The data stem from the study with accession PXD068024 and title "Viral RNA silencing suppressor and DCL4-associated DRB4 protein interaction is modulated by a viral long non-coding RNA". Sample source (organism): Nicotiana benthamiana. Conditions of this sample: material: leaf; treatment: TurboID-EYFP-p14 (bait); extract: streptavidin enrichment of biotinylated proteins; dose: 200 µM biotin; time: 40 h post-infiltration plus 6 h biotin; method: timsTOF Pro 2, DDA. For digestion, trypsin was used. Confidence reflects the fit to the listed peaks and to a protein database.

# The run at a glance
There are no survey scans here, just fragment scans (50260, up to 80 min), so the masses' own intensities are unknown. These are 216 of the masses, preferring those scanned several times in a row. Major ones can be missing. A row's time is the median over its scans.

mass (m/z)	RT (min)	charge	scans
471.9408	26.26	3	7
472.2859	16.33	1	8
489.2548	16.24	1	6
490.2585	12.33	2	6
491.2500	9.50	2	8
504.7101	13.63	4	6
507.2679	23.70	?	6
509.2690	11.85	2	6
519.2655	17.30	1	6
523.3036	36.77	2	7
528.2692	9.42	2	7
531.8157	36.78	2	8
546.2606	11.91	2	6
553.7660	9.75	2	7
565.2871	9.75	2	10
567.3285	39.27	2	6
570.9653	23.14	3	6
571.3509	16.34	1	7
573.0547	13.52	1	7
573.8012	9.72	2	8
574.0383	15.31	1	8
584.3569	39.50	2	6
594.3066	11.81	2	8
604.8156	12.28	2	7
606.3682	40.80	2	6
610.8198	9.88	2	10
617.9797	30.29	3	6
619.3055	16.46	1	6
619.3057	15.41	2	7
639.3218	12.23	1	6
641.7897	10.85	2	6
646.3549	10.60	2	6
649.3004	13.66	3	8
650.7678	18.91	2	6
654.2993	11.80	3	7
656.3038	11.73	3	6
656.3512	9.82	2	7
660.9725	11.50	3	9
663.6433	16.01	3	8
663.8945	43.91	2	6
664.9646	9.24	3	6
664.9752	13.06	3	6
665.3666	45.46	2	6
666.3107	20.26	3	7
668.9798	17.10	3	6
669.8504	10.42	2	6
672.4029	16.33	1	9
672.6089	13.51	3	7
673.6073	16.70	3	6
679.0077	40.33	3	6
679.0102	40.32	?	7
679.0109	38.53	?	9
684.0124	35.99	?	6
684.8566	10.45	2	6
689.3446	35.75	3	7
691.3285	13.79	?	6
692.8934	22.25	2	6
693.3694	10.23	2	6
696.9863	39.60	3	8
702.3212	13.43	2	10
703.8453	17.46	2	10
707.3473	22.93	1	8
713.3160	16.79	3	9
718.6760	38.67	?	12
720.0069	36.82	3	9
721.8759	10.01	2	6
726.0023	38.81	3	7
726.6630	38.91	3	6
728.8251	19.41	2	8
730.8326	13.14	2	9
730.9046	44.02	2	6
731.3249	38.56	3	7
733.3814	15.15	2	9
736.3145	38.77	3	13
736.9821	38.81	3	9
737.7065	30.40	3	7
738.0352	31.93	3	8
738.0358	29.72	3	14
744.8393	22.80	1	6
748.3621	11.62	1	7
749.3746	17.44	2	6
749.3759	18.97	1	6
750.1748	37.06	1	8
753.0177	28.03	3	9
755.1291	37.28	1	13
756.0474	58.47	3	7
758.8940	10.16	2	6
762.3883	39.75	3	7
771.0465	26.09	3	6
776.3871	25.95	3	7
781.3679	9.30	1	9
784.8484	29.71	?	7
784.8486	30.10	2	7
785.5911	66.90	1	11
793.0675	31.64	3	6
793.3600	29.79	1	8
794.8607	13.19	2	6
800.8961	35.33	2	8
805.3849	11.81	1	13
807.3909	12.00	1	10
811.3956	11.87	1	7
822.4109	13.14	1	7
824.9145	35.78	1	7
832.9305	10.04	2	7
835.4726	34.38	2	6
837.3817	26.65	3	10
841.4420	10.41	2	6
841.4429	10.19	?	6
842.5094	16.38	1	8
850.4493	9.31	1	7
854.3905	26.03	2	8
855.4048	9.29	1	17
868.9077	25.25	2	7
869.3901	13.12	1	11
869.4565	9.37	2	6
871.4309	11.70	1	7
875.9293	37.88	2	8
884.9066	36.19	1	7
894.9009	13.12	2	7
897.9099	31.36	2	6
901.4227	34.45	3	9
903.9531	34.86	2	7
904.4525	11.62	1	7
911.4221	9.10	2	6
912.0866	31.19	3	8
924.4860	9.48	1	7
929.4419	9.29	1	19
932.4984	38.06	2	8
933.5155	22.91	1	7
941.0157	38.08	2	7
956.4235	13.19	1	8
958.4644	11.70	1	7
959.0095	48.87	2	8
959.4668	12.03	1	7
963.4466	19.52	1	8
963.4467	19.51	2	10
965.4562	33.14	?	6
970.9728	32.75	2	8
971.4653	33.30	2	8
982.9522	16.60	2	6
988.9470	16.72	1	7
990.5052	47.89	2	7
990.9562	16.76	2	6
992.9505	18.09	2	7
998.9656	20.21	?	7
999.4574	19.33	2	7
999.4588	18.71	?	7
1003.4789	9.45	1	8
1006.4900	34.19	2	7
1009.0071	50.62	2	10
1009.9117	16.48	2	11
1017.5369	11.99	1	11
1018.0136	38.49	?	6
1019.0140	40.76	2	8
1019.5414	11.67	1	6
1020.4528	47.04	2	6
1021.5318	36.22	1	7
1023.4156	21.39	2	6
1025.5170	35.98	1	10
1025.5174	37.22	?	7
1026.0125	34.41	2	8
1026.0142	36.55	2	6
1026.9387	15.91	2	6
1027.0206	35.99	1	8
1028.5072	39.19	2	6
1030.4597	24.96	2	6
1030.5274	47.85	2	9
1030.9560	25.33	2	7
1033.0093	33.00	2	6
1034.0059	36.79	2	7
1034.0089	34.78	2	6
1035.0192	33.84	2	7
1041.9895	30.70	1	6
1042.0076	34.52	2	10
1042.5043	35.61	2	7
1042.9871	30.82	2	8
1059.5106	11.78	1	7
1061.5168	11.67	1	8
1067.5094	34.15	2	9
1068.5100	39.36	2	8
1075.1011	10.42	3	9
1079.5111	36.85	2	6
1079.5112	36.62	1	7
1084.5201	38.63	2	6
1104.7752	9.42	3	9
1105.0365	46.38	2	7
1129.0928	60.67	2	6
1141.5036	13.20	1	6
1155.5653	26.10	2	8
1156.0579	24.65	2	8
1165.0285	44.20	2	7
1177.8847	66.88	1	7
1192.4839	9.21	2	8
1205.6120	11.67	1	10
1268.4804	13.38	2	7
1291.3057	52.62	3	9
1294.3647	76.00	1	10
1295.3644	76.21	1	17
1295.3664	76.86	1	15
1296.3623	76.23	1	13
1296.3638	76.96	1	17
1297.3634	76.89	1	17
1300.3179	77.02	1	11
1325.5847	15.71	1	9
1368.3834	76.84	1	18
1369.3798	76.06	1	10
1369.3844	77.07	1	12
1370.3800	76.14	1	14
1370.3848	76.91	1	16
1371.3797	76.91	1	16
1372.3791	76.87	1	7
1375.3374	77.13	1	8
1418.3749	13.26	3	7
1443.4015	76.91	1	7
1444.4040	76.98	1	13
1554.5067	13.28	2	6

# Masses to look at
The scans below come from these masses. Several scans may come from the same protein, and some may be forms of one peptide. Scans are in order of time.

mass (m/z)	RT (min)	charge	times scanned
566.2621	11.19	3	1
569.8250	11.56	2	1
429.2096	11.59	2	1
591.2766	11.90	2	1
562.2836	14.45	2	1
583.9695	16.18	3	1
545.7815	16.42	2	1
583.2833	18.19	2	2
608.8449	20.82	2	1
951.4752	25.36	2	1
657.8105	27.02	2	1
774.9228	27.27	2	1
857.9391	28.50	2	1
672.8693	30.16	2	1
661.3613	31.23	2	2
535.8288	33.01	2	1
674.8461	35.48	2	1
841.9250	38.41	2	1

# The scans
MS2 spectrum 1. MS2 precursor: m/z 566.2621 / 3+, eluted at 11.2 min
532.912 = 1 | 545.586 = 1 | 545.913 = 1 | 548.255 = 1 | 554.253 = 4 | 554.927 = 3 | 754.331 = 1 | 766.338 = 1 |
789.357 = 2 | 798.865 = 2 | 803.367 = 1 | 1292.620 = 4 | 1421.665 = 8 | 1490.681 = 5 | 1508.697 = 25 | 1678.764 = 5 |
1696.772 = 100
Ions assigned: y12 = 1292.620, y13 +E = 1421.665, y14 +S = 1508.697, y14-H2O = 1490.681, y15-H2O++ = 789.357, parent = 1696.772
Sequence: TSSESDVSVHSTFASR
Assignment confidence: 60%
From: Glutamate decarboxylase (LOC107819266, Q94KK8, Nicotiana tabacum), if the peptide is right

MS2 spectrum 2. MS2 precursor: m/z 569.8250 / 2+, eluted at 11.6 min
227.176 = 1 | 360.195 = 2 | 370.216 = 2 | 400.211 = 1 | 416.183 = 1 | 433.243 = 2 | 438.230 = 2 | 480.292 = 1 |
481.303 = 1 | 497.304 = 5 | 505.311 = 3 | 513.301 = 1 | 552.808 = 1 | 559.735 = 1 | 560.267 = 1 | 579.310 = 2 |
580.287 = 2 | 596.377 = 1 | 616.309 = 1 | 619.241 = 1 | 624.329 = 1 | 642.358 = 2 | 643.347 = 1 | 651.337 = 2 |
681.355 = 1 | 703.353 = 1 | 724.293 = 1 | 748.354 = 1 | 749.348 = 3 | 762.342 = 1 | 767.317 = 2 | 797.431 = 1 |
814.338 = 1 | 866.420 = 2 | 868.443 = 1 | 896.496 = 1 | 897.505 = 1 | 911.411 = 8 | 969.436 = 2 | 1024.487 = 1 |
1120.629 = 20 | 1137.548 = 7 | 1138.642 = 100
Ions assigned: y5 = 497.304, y6 +V = 596.377, y10++ = 505.311, b6 = 642.358, b6-H2O = 624.329, b9-H2O++ = 438.230, parent = 1138.642
Sequence: ELGDKVPGPVK
Assignment confidence: 35%
From: Stromal 70 kDa heat shock-related protein, chloroplastic (LOC104225008, A0A1U7W8V2, Nicotiana sylvestris), if the peptide is right

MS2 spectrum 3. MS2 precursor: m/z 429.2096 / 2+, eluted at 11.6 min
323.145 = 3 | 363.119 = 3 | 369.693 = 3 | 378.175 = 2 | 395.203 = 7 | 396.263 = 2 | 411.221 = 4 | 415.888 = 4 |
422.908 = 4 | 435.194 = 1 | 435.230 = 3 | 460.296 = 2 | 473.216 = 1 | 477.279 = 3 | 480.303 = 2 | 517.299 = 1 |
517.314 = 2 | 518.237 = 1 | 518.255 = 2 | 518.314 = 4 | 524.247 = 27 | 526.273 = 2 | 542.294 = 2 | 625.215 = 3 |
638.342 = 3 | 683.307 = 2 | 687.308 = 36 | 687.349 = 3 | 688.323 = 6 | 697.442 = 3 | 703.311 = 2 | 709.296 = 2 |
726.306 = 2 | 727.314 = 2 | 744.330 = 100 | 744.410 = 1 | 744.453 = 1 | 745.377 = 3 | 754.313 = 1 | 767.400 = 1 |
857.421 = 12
Ions assigned: y3 +GYR = 395.203, y4 +E = 524.247, y5 +Y = 687.308, y6 +G = 744.330, b6 = 683.307, y3-NH3 = 378.175
Sequence: LGYEGYR
Assignment confidence: 99%
From: Glutamate decarboxylase (LOC107819266, Q94KK8, Nicotiana tabacum)

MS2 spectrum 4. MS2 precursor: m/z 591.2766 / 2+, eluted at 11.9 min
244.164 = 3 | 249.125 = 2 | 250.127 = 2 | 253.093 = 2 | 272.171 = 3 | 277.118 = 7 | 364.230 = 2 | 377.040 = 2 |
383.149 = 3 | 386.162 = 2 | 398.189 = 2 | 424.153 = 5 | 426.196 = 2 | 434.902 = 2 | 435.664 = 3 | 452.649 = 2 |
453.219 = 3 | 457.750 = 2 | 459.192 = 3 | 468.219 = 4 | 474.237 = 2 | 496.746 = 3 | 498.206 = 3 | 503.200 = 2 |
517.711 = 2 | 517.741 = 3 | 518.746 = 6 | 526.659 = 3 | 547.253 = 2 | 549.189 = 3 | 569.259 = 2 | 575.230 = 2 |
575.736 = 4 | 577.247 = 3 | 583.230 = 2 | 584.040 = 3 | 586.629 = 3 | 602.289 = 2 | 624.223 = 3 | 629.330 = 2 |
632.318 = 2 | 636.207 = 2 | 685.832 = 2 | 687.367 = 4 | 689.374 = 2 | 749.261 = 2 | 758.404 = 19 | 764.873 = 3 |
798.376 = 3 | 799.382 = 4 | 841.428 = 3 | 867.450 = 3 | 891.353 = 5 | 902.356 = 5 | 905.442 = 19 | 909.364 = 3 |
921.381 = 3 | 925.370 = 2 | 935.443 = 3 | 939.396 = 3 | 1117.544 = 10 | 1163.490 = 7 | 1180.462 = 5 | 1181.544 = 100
Ions assigned: y2 +PK = 244.164, y6 = 687.367, y7 +A = 758.404, y8 +M(+15.99) = 905.442, y8++ = 453.219, y9++ +E = 517.741, b2 +FE = 277.118, b3 +M(+15.99) = 424.153, b5 +AE = 624.223, b8-NH3 = 921.381, a2 = 249.125, parent = 1181.544
Sequence: FEM(+15.99)AENSIPK
Assignment confidence: 99%
From: Glutamate decarboxylase (LOC107819266, Q94KK8, Nicotiana tabacum)

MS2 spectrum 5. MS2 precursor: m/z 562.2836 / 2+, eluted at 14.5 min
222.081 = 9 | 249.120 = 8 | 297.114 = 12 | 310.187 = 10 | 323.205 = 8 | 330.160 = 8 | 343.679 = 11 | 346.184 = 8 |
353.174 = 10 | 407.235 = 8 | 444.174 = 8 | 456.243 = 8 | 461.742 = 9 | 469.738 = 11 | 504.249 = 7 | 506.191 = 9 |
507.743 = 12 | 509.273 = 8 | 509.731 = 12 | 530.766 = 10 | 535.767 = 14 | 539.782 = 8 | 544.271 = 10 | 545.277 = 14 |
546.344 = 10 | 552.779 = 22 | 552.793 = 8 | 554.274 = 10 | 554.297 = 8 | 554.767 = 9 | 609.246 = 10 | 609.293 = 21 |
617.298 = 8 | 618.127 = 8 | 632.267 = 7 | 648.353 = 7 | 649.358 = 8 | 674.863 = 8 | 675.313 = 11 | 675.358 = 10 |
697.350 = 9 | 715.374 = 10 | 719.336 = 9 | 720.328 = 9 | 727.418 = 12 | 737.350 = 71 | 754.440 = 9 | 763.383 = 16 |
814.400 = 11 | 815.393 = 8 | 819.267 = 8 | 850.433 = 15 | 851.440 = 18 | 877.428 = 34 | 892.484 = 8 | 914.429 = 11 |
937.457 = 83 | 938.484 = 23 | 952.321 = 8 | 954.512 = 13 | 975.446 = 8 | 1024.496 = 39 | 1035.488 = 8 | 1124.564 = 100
Ions assigned: y5 = 609.293, y6 +Q = 737.350, y7 +I = 850.433, y8 +S = 937.457, y9 +S = 1024.496, b7 = 715.374, y6-H2O = 719.336, y6-NH3 = 720.328, b7-H2O = 697.350, int. QAED = 444.174
Sequence: VSSIQAEDFK
Assignment confidence: 99%
From: Pentatricopeptide repeat-containing protein MRL1, chloroplastic isoform X1 (LOC104245448, A0A1U7Y5F5, Nicotiana sylvestris)

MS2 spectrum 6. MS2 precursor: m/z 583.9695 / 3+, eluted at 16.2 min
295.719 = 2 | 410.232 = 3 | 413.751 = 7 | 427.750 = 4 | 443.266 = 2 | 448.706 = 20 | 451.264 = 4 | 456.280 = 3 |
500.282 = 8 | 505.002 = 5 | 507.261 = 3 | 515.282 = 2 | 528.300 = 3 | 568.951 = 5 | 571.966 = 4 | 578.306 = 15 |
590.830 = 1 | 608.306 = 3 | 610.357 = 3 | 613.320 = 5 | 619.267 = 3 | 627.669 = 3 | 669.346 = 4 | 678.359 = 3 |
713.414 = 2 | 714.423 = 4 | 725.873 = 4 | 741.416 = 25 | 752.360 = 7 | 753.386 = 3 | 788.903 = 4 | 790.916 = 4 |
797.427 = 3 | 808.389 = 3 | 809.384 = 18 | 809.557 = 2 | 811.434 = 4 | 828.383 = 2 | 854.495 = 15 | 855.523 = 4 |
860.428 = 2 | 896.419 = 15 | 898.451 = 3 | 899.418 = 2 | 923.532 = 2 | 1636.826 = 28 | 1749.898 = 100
Ions assigned: y4 = 507.261, y5 +T = 608.306, y7 +GS = 752.360, y8 +G = 809.384, y9 +S = 896.419, y9++ = 448.706, y13++ = 669.346, y14++ +L = 725.873, y16 +GE = 1636.826, b7 = 741.416, b8 +I = 854.495, b8++ = 427.750, b11++ +SGG = 528.300, b9-H2O = 923.532, b13-H2O++ = 613.320, parent-NH3+++ = 578.306, parent = 1749.898
Sequence: LGELKEAISGGSTQTMK
Assignment confidence: 99%
From: Stromal 70 kDa heat shock-related protein, chloroplastic (LOC104225008, A0A1U7W8V2, Nicotiana sylvestris)

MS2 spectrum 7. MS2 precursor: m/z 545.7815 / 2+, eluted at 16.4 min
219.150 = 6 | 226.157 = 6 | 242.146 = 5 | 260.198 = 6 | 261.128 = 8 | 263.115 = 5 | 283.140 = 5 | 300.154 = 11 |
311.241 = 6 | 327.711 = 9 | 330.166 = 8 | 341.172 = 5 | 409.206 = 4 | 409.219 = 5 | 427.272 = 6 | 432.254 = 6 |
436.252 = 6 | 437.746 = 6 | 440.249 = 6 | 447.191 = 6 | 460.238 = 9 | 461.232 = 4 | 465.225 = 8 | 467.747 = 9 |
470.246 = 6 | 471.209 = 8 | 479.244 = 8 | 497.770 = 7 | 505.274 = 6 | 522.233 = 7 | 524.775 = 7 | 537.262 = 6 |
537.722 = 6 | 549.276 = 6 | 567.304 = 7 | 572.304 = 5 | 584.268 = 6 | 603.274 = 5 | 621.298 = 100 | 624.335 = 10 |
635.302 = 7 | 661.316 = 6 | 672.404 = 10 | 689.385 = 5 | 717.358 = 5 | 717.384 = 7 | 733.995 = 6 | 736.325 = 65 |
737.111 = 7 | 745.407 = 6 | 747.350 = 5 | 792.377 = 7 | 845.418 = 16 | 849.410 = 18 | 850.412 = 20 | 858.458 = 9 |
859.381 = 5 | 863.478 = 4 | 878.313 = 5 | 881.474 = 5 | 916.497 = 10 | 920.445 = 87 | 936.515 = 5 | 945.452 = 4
Ions assigned: y3 +YAR = 409.219, y5 +PD = 621.298, y6 +D = 736.325, y7 +L = 849.410, y8 +A = 920.445, parent-NH3++ = 537.262, int. ALD = 300.154
Sequence: AVALDPDYAR
Assignment confidence: 99%
From: Vacuolar protein sorting-associated protein 41 homolog (LOC104236485, A0A1U7X9B8, Nicotiana sylvestris)

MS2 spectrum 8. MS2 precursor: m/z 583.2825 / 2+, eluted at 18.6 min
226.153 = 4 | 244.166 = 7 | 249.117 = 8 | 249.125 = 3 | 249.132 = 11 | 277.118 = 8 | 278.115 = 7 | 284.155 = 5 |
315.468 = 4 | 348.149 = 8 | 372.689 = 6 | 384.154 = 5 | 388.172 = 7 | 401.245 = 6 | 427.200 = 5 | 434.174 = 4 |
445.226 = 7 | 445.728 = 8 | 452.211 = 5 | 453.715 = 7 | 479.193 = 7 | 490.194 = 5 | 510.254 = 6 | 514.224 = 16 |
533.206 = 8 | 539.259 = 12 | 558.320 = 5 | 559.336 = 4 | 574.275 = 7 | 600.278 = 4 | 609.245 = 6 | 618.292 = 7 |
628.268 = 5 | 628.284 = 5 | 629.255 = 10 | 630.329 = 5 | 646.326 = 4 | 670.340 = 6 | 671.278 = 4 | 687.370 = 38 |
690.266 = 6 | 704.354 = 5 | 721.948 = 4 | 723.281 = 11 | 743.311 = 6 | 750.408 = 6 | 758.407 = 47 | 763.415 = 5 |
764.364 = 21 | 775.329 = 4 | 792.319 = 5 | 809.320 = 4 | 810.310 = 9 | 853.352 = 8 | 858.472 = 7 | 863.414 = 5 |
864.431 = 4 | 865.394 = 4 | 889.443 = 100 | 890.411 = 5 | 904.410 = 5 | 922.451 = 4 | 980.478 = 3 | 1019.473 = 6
Relative to scan 4, the neutral mass is about 15.99 Da lighter. Recurring here: scan 4's b2, y2, y6 and y7. Shifted by that mass, divided by the ion's charge: that scan's y8 to 889.443, y8++ to 445.226.
Ions assigned: y2 +PK = 244.166, y5 +NSI = 558.320, y6 +E = 687.370, y7 +A = 758.407, y8 +M = 889.443, y8++ = 445.226, b2 +FE = 277.118, b4 +MA = 479.193, b7 +ENS = 809.320, y2-H2O = 226.153, y6-NH3 = 670.340, a2 = 249.125, parent-H2O++ = 574.275, y8++ M+1 = 445.728
Sequence: FEMAENSIPK
Assignment confidence: 99%
From: Glutamate decarboxylase (LOC107819266, Q94KK8, Nicotiana tabacum)

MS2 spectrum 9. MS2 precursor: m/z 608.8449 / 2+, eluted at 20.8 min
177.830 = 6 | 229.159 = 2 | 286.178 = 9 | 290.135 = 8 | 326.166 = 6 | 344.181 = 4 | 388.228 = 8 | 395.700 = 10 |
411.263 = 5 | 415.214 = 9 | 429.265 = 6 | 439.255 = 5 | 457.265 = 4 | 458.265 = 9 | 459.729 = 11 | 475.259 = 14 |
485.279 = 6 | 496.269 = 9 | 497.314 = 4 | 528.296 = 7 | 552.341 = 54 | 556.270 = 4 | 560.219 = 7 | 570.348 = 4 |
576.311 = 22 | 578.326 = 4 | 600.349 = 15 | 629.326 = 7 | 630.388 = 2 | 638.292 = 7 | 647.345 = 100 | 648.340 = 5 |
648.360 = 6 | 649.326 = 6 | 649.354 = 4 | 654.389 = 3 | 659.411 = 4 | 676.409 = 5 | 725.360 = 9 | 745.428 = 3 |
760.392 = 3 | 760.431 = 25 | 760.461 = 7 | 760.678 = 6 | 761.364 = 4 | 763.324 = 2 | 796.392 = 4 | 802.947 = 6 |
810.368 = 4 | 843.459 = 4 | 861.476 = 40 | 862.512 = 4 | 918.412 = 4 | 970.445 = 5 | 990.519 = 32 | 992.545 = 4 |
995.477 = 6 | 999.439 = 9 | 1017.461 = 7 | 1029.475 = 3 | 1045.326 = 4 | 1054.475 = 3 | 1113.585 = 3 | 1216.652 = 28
Ions assigned: y4 = 388.228, y5 +S = 475.259, y6 +T = 576.311, y7 +A = 647.345, y8 +I = 760.431, y9 +T = 861.476, y10 +E = 990.519, b4 = 457.265, b5 +I = 570.348, y9-H2O = 843.459, b4-H2O = 439.255, b5-H2O = 552.341, int. LET = 344.181, int. ETIA = 415.214
Sequence: LLETIATSGGVR
Assignment confidence: 99%
From: VHS domain-containing protein At3g16270 (LOC104229663, A0A1U7X195, Nicotiana sylvestris)

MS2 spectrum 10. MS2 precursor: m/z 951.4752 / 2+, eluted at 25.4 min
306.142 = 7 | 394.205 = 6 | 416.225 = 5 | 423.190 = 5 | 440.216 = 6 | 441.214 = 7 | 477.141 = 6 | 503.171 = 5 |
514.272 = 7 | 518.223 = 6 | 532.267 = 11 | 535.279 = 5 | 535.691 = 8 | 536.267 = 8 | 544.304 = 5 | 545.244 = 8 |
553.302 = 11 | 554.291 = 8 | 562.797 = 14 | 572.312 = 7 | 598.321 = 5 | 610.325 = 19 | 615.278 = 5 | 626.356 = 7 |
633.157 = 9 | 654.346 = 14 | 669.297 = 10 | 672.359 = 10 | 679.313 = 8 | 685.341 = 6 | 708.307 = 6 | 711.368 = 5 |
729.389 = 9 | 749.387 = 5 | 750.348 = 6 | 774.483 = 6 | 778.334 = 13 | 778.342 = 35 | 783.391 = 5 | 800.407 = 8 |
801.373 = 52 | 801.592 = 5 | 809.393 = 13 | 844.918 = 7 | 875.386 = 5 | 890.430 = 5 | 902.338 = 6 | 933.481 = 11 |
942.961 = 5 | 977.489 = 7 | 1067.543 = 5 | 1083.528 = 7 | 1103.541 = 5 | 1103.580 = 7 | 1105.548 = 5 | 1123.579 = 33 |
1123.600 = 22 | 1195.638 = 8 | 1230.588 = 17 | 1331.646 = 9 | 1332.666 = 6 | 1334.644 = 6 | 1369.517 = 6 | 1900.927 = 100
Ions assigned: y4 = 532.267, y7 +PGD = 801.373, y12 = 1230.588, y13 +T = 1331.646, b6 = 672.359, b7 +G = 729.389, b8 +A = 800.407, y4-H2O = 514.272, b4-H2O = 440.216, b5-H2O = 553.302, b5-NH3 = 554.291, b6-H2O = 654.346, b7-H2O = 711.368, b8-NH3 = 783.391, parent-NH3++ = 942.961
Sequence: QDITITGASTLPGDEVER
Assignment confidence: 90%
From: Stromal 70 kDa heat shock-related protein, chloroplastic (LOC104225008, A0A1U7W8V2, Nicotiana sylvestris)

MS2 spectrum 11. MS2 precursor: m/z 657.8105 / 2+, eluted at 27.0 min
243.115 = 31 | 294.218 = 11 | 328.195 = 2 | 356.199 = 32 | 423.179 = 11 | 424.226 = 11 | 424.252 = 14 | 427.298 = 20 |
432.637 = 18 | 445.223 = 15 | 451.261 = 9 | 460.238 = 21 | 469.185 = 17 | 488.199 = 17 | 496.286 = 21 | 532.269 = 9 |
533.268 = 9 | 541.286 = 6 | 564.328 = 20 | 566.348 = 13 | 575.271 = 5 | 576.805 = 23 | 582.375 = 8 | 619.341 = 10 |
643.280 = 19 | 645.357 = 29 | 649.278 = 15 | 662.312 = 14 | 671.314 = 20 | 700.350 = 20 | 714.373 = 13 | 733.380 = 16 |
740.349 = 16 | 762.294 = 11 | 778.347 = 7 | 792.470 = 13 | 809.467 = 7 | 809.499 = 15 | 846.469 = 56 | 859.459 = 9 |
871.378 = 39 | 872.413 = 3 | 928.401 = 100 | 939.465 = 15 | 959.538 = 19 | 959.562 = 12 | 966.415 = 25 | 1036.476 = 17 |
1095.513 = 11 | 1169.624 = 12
Ions assigned: y6 = 740.349, y7 +M = 871.378, y8 +G = 928.401, b6 = 575.271, y10-NH3 = 1095.513
Sequence: MAAIGMEEFTSK
Assignment confidence: 55%
From: Uncharacterized protein LOC104235495 (LOC104235495, A0A1U7XM61, Nicotiana sylvestris), if the peptide is right

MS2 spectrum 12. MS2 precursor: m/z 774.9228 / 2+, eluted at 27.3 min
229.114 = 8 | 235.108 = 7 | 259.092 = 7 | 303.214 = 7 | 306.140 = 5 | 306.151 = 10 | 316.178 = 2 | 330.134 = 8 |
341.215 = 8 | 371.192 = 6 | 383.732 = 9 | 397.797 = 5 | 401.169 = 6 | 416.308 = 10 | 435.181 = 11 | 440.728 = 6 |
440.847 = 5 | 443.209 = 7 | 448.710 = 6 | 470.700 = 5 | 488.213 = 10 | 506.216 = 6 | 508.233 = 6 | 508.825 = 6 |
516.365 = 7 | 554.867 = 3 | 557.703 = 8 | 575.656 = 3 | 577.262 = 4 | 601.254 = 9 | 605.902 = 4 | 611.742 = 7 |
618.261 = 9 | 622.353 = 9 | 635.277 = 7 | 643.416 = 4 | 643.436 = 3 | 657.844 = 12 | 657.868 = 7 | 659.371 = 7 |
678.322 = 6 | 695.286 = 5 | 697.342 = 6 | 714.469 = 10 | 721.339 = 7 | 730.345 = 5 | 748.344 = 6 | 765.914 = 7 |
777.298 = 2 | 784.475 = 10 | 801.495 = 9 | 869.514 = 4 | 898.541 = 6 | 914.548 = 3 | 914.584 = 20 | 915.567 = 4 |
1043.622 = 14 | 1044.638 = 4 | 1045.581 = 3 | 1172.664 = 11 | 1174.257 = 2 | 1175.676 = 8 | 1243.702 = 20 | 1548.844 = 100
Ions assigned: y2 +RK = 303.214, y5 +QVL = 643.416, y6 +A = 714.469, y7 +S = 801.495, y8 +I = 914.584, y9 +E = 1043.622, y10 +E = 1172.664, y11 +A = 1243.702, y11++ = 622.353, y12++ +A = 657.868, b2 +SF = 235.108, b3 +A = 306.140, b5 +AE = 506.216, b6 +E = 635.277, b7 +I = 748.344, y7-NH3 = 784.475, b5-H2O = 488.213, b7-H2O = 730.345, parent-H2O++ = 765.914, parent = 1548.844, int. AAEE = 401.169
Sequence: SFAAEEISAQVLRK
Assignment confidence: 99%
From: Stromal 70 kDa heat shock-related protein, chloroplastic (LOC104225008, A0A1U7W8V2, Nicotiana sylvestris)

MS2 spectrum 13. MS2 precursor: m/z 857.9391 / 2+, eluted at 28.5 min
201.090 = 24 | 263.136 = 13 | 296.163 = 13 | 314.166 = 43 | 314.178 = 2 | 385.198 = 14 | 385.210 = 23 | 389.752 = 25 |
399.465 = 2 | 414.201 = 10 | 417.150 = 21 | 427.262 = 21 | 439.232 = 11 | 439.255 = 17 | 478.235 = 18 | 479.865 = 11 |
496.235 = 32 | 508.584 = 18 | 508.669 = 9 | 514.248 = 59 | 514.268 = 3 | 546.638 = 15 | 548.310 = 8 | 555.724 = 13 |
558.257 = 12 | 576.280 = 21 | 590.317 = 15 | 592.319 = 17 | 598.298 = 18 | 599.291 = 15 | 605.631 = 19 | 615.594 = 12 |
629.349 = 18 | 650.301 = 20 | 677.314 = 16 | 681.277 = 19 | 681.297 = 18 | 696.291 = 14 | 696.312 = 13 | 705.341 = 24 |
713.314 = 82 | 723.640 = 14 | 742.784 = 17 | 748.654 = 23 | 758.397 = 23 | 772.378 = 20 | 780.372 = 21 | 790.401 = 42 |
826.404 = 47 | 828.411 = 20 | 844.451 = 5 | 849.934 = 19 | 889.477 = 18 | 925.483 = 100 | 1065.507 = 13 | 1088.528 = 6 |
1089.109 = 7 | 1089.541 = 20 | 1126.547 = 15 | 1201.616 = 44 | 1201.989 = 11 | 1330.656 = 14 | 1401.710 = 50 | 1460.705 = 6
Ions assigned: y5 = 598.298, y6 +D = 713.314, y7 +I = 826.404, y8 +V = 925.483, y9 +Y = 1088.528, y10 +L = 1201.616, y11 +E = 1330.656, y12 +A = 1401.710, b2 +EA = 201.090, b3 +L = 314.166, b4 +A = 385.210, b5 +E = 514.248, b7 +LY = 790.401, b8 +V = 889.477, y6-NH3 = 696.291, y10-H2O++ = 592.319, b3-H2O = 296.163, b5-H2O = 496.235, b7-H2O = 772.378, int. IDGQ = 414.201
Sequence: EALAELYVIDGQHEK
Assignment confidence: 99%
From: Vacuolar protein sorting-associated protein 41 homolog (LOC104236485, A0A1U7X9B8, Nicotiana sylvestris)

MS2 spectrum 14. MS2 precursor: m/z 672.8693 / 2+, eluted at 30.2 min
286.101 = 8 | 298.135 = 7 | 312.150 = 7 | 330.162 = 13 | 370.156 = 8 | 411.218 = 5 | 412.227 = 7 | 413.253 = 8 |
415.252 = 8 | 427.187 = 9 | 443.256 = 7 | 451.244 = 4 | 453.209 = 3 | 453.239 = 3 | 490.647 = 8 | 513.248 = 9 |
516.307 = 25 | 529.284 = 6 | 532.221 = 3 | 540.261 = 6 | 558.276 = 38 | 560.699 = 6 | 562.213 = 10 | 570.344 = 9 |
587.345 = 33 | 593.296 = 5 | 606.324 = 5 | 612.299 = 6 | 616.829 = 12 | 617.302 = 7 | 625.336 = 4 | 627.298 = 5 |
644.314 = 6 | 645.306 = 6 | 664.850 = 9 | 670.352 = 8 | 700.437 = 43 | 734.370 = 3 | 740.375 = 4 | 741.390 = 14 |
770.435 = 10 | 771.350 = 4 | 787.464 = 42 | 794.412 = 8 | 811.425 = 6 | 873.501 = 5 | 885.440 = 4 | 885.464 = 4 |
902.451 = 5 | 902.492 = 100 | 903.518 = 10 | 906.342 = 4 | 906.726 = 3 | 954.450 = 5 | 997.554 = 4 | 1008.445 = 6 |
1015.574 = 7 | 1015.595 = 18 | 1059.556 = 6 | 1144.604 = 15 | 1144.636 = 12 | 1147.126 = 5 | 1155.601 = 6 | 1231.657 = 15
Ions assigned: y4 = 516.307, y5 +A = 587.345, y6 +I = 700.437, y7 +S = 787.464, y8 +D = 902.492, y9 +L = 1015.574, y10 +E = 1144.636, y11 +S = 1231.657, b3 +LSE = 330.162, b4 +L = 443.256, b5 +D = 558.276, b6 +S = 645.306, y7-NH3 = 770.435, y8-NH3 = 885.464, y9-H2O = 997.554, b3-H2O = 312.150, b5-H2O = 540.261, b6-H2O = 627.298, b7-H2O = 740.375, b8-H2O = 811.425, a4 = 415.252
Sequence: LSELDSIAQQIK
Assignment confidence: 99%
From: Uncharacterized protein LOC104235495 (LOC104235495, A0A1U7XM61, Nicotiana sylvestris)

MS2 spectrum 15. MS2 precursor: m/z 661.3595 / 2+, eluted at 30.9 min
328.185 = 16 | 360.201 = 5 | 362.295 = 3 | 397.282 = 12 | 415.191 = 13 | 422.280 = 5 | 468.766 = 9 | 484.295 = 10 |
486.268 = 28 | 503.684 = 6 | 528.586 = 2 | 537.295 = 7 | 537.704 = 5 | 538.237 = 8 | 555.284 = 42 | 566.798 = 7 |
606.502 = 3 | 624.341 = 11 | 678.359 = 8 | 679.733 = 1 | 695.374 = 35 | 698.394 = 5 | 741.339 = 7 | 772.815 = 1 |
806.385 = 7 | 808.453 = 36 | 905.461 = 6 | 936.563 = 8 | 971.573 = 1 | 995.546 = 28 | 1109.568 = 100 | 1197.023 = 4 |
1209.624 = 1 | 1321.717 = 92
Ions assigned: y3 +FKK = 422.280, y4 +D = 537.295, y5 +S = 624.341, y6 +A = 695.374, y7 +L = 808.453, y9 +DW = 1109.568, y9++ = 555.284, b3 +IVD = 328.185, b6 +WLA = 698.394, y6-NH3 = 678.359, parent = 1321.717
Sequence: IVDWLASDFKK
Assignment confidence: 99%
From: Stromal 70 kDa heat shock-related protein, chloroplastic (LOC104225008, A0A1U7W8V2, Nicotiana sylvestris)

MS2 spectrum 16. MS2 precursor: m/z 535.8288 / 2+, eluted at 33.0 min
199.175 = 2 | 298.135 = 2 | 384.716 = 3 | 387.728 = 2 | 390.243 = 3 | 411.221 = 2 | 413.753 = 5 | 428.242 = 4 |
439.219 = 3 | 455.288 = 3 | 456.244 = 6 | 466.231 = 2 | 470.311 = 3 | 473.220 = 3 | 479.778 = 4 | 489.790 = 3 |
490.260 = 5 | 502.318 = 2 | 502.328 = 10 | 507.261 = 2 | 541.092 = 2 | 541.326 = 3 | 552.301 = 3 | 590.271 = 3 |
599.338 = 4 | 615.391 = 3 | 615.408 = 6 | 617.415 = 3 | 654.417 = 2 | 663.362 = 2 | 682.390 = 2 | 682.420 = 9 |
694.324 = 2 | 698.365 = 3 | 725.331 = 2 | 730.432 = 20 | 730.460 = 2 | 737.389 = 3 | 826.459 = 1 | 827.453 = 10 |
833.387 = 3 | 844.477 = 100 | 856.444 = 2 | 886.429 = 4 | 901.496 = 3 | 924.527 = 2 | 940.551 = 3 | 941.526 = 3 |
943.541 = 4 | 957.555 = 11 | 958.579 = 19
Ions assigned: y4 = 502.328, y5 +L = 615.408, y6 +D = 730.432, y7 +N = 844.477, y8 +L = 957.555, b4 = 456.244, b6 +LL = 682.420, b8 +IE = 924.527, y7-H2O = 826.459, y7-NH3 = 827.453, y8-NH3 = 940.551, b4-NH3 = 439.219, b5-NH3 = 552.301, a6 = 654.417, int. DLLI = 455.288
Sequence: LLNDLLIEK
Assignment confidence: 99%
From: Glutamate decarboxylase (LOC107819266, Q94KK8, Nicotiana tabacum)

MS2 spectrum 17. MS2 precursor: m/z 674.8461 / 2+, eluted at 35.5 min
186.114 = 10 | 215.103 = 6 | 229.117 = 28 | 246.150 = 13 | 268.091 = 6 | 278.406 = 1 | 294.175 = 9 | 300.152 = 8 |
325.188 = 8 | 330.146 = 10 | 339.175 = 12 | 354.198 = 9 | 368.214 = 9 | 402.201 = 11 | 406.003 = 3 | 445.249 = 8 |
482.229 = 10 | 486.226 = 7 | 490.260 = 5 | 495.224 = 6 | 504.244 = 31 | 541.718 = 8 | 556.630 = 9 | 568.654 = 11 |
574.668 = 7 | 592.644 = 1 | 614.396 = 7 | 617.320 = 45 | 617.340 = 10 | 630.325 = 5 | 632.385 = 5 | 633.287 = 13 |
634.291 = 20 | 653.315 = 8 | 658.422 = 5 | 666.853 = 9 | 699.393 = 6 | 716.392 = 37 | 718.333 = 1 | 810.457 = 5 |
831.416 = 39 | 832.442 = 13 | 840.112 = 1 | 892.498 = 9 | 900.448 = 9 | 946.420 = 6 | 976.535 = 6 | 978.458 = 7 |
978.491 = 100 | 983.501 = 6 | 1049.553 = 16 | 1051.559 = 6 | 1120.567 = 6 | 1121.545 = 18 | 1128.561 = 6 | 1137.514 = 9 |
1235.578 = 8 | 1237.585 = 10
Ions assigned: y4 = 504.244, y5 +L = 617.320, y6 +V = 716.392, y7 +D = 831.416, y8 +F = 978.491, y10 +AA = 1120.567, y11 +D = 1235.578, b2 +LD = 229.117, b3 +A = 300.152, b6 +AFD = 633.287, y4-H2O = 486.226, int. DV = 215.103
Sequence: LDAAFDVLEEAR
Assignment confidence: 99%
From: Pentatricopeptide repeat-containing protein MRL1, chloroplastic isoform X1 (LOC104245448, A0A1U7Y5F5, Nicotiana sylvestris)

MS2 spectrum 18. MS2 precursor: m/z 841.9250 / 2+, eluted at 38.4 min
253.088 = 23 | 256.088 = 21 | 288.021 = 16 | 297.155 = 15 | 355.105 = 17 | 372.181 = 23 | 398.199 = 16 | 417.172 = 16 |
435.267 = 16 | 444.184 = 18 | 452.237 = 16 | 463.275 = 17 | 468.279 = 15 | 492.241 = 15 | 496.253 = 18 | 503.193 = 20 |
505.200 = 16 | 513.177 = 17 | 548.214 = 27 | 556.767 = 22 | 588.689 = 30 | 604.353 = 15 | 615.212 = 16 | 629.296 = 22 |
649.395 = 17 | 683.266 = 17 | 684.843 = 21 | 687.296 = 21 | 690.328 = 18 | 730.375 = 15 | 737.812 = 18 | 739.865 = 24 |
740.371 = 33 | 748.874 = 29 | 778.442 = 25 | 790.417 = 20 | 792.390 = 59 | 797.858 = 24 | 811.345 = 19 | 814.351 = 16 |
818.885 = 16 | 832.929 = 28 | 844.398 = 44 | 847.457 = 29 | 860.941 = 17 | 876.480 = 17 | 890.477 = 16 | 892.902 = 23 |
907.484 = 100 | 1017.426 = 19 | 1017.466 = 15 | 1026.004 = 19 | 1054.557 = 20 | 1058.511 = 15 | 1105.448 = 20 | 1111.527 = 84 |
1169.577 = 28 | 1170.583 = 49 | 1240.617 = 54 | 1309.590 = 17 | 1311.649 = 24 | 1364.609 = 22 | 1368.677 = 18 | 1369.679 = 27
Ions assigned: y3 +FIR = 435.267, y5 +TL = 649.395, y6 +E = 778.442, y7 +E = 907.484, y8 +F = 1054.557, y9 +D = 1169.577, y10 +A = 1240.617, y11 +A = 1311.649, y12 +G = 1368.677, y12++ = 684.843, y13++ +Q = 748.874, y14++ +S = 792.390, b4 = 372.181, b7 +AAD = 629.296, y7-NH3 = 890.477, y13-H2O++ = 739.865, y13-NH3++ = 740.371, b3-H2O = 297.155, b6-H2O = 496.253, b10-NH3 = 1017.426, parent-H2O++ = 832.929, y12 M+1 = 1369.679
Sequence: VSQGAADFEETLFIR
Assignment confidence: 99%
From: Uncharacterized protein LOC104235495 (LOC104235495, A0A1U7XM61, Nicotiana sylvestris)

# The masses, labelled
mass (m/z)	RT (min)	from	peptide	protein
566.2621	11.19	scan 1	TSSESDVSVHSTFASR (uncertain)	Glutamate decarboxylase (Q94KK8), if the peptide is right
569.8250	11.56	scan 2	ELGDKVPGPVK (only a guess)	Stromal 70 kDa heat shock-related protein, chloroplastic (A0A1U7W8V2), if the peptide is right
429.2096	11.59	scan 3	LGYEGYR	Glutamate decarboxylase (Q94KK8)
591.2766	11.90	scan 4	FEM(+15.99)AENSIPK	Glutamate decarboxylase (Q94KK8)
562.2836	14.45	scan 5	VSSIQAEDFK	Pentatricopeptide repeat-containing protein MRL1, chloroplastic isoform X1 (A0A1U7Y5F5)
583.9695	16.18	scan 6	LGELKEAISGGSTQTMK	Stromal 70 kDa heat shock-related protein, chloroplastic (A0A1U7W8V2)
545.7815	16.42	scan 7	AVALDPDYAR	Vacuolar protein sorting-associated protein 41 homolog (A0A1U7X9B8)
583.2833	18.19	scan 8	FEMAENSIPK	Glutamate decarboxylase (Q94KK8)
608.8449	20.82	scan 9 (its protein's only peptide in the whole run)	LLETIATSGGVR	VHS domain-containing protein At3g16270 (A0A1U7X195) (rests on one peptide)
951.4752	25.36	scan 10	QDITITGASTLPGDEVER	Stromal 70 kDa heat shock-related protein, chloroplastic (A0A1U7W8V2)
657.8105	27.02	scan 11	MAAIGMEEFTSK (uncertain)	Uncharacterized protein LOC104235495 (A0A1U7XM61), if the peptide is right
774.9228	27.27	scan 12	SFAAEEISAQVLRK	Stromal 70 kDa heat shock-related protein, chloroplastic (A0A1U7W8V2)
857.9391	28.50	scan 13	EALAELYVIDGQHEK	Vacuolar protein sorting-associated protein 41 homolog (A0A1U7X9B8)
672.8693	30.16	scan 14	LSELDSIAQQIK	Uncharacterized protein LOC104235495 (A0A1U7XM61)
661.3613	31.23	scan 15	IVDWLASDFKK	Stromal 70 kDa heat shock-related protein, chloroplastic (A0A1U7W8V2)
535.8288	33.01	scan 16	LLNDLLIEK	Glutamate decarboxylase (Q94KK8)
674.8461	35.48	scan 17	LDAAFDVLEEAR	Pentatricopeptide repeat-containing protein MRL1, chloroplastic isoform X1 (A0A1U7Y5F5)
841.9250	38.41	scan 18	VSQGAADFEETLFIR	Uncharacterized protein LOC104235495 (A0A1U7XM61)

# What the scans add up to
- Scans 3, 4, 8 and 16: 3 peptides of Glutamate decarboxylase (LOC107819266, Q94KK8, Nicotiana tabacum). These scans cover residues 30-39, 223-231 and 335-341 of its 491 residues. Scan 1 may belong here too.
- Scans 5 and 17: 2 peptides of Pentatricopeptide repeat-containing protein MRL1, chloroplastic isoform X1 (LOC104245448, A0A1U7Y5F5, Nicotiana sylvestris). These scans cover residues 338-347 and 700-711 of its 1095 residues.
- Scans 6, 10, 12 and 15: 4 peptides of Stromal 70 kDa heat shock-related protein, chloroplastic (LOC104225008, A0A1U7W8V2, Nicotiana sylvestris). These scans cover residues 174-187, 296-306, 557-574 and 629-645 of its 706 residues. Scan 2 may belong here too.
- Scans 7 and 13: 2 peptides of Vacuolar protein sorting-associated protein 41 homolog (LOC104236485, A0A1U7X9B8, Nicotiana sylvestris). These scans cover residues 134-143 and 545-559 of its 955 residues.
- Scans 14 and 18: 2 peptides of Uncharacterized protein LOC104235495 (LOC104235495, A0A1U7XM61, Nicotiana sylvestris). These scans cover residues 238-252 and 499-510 of its 931 residues. Scan 11 may belong here too.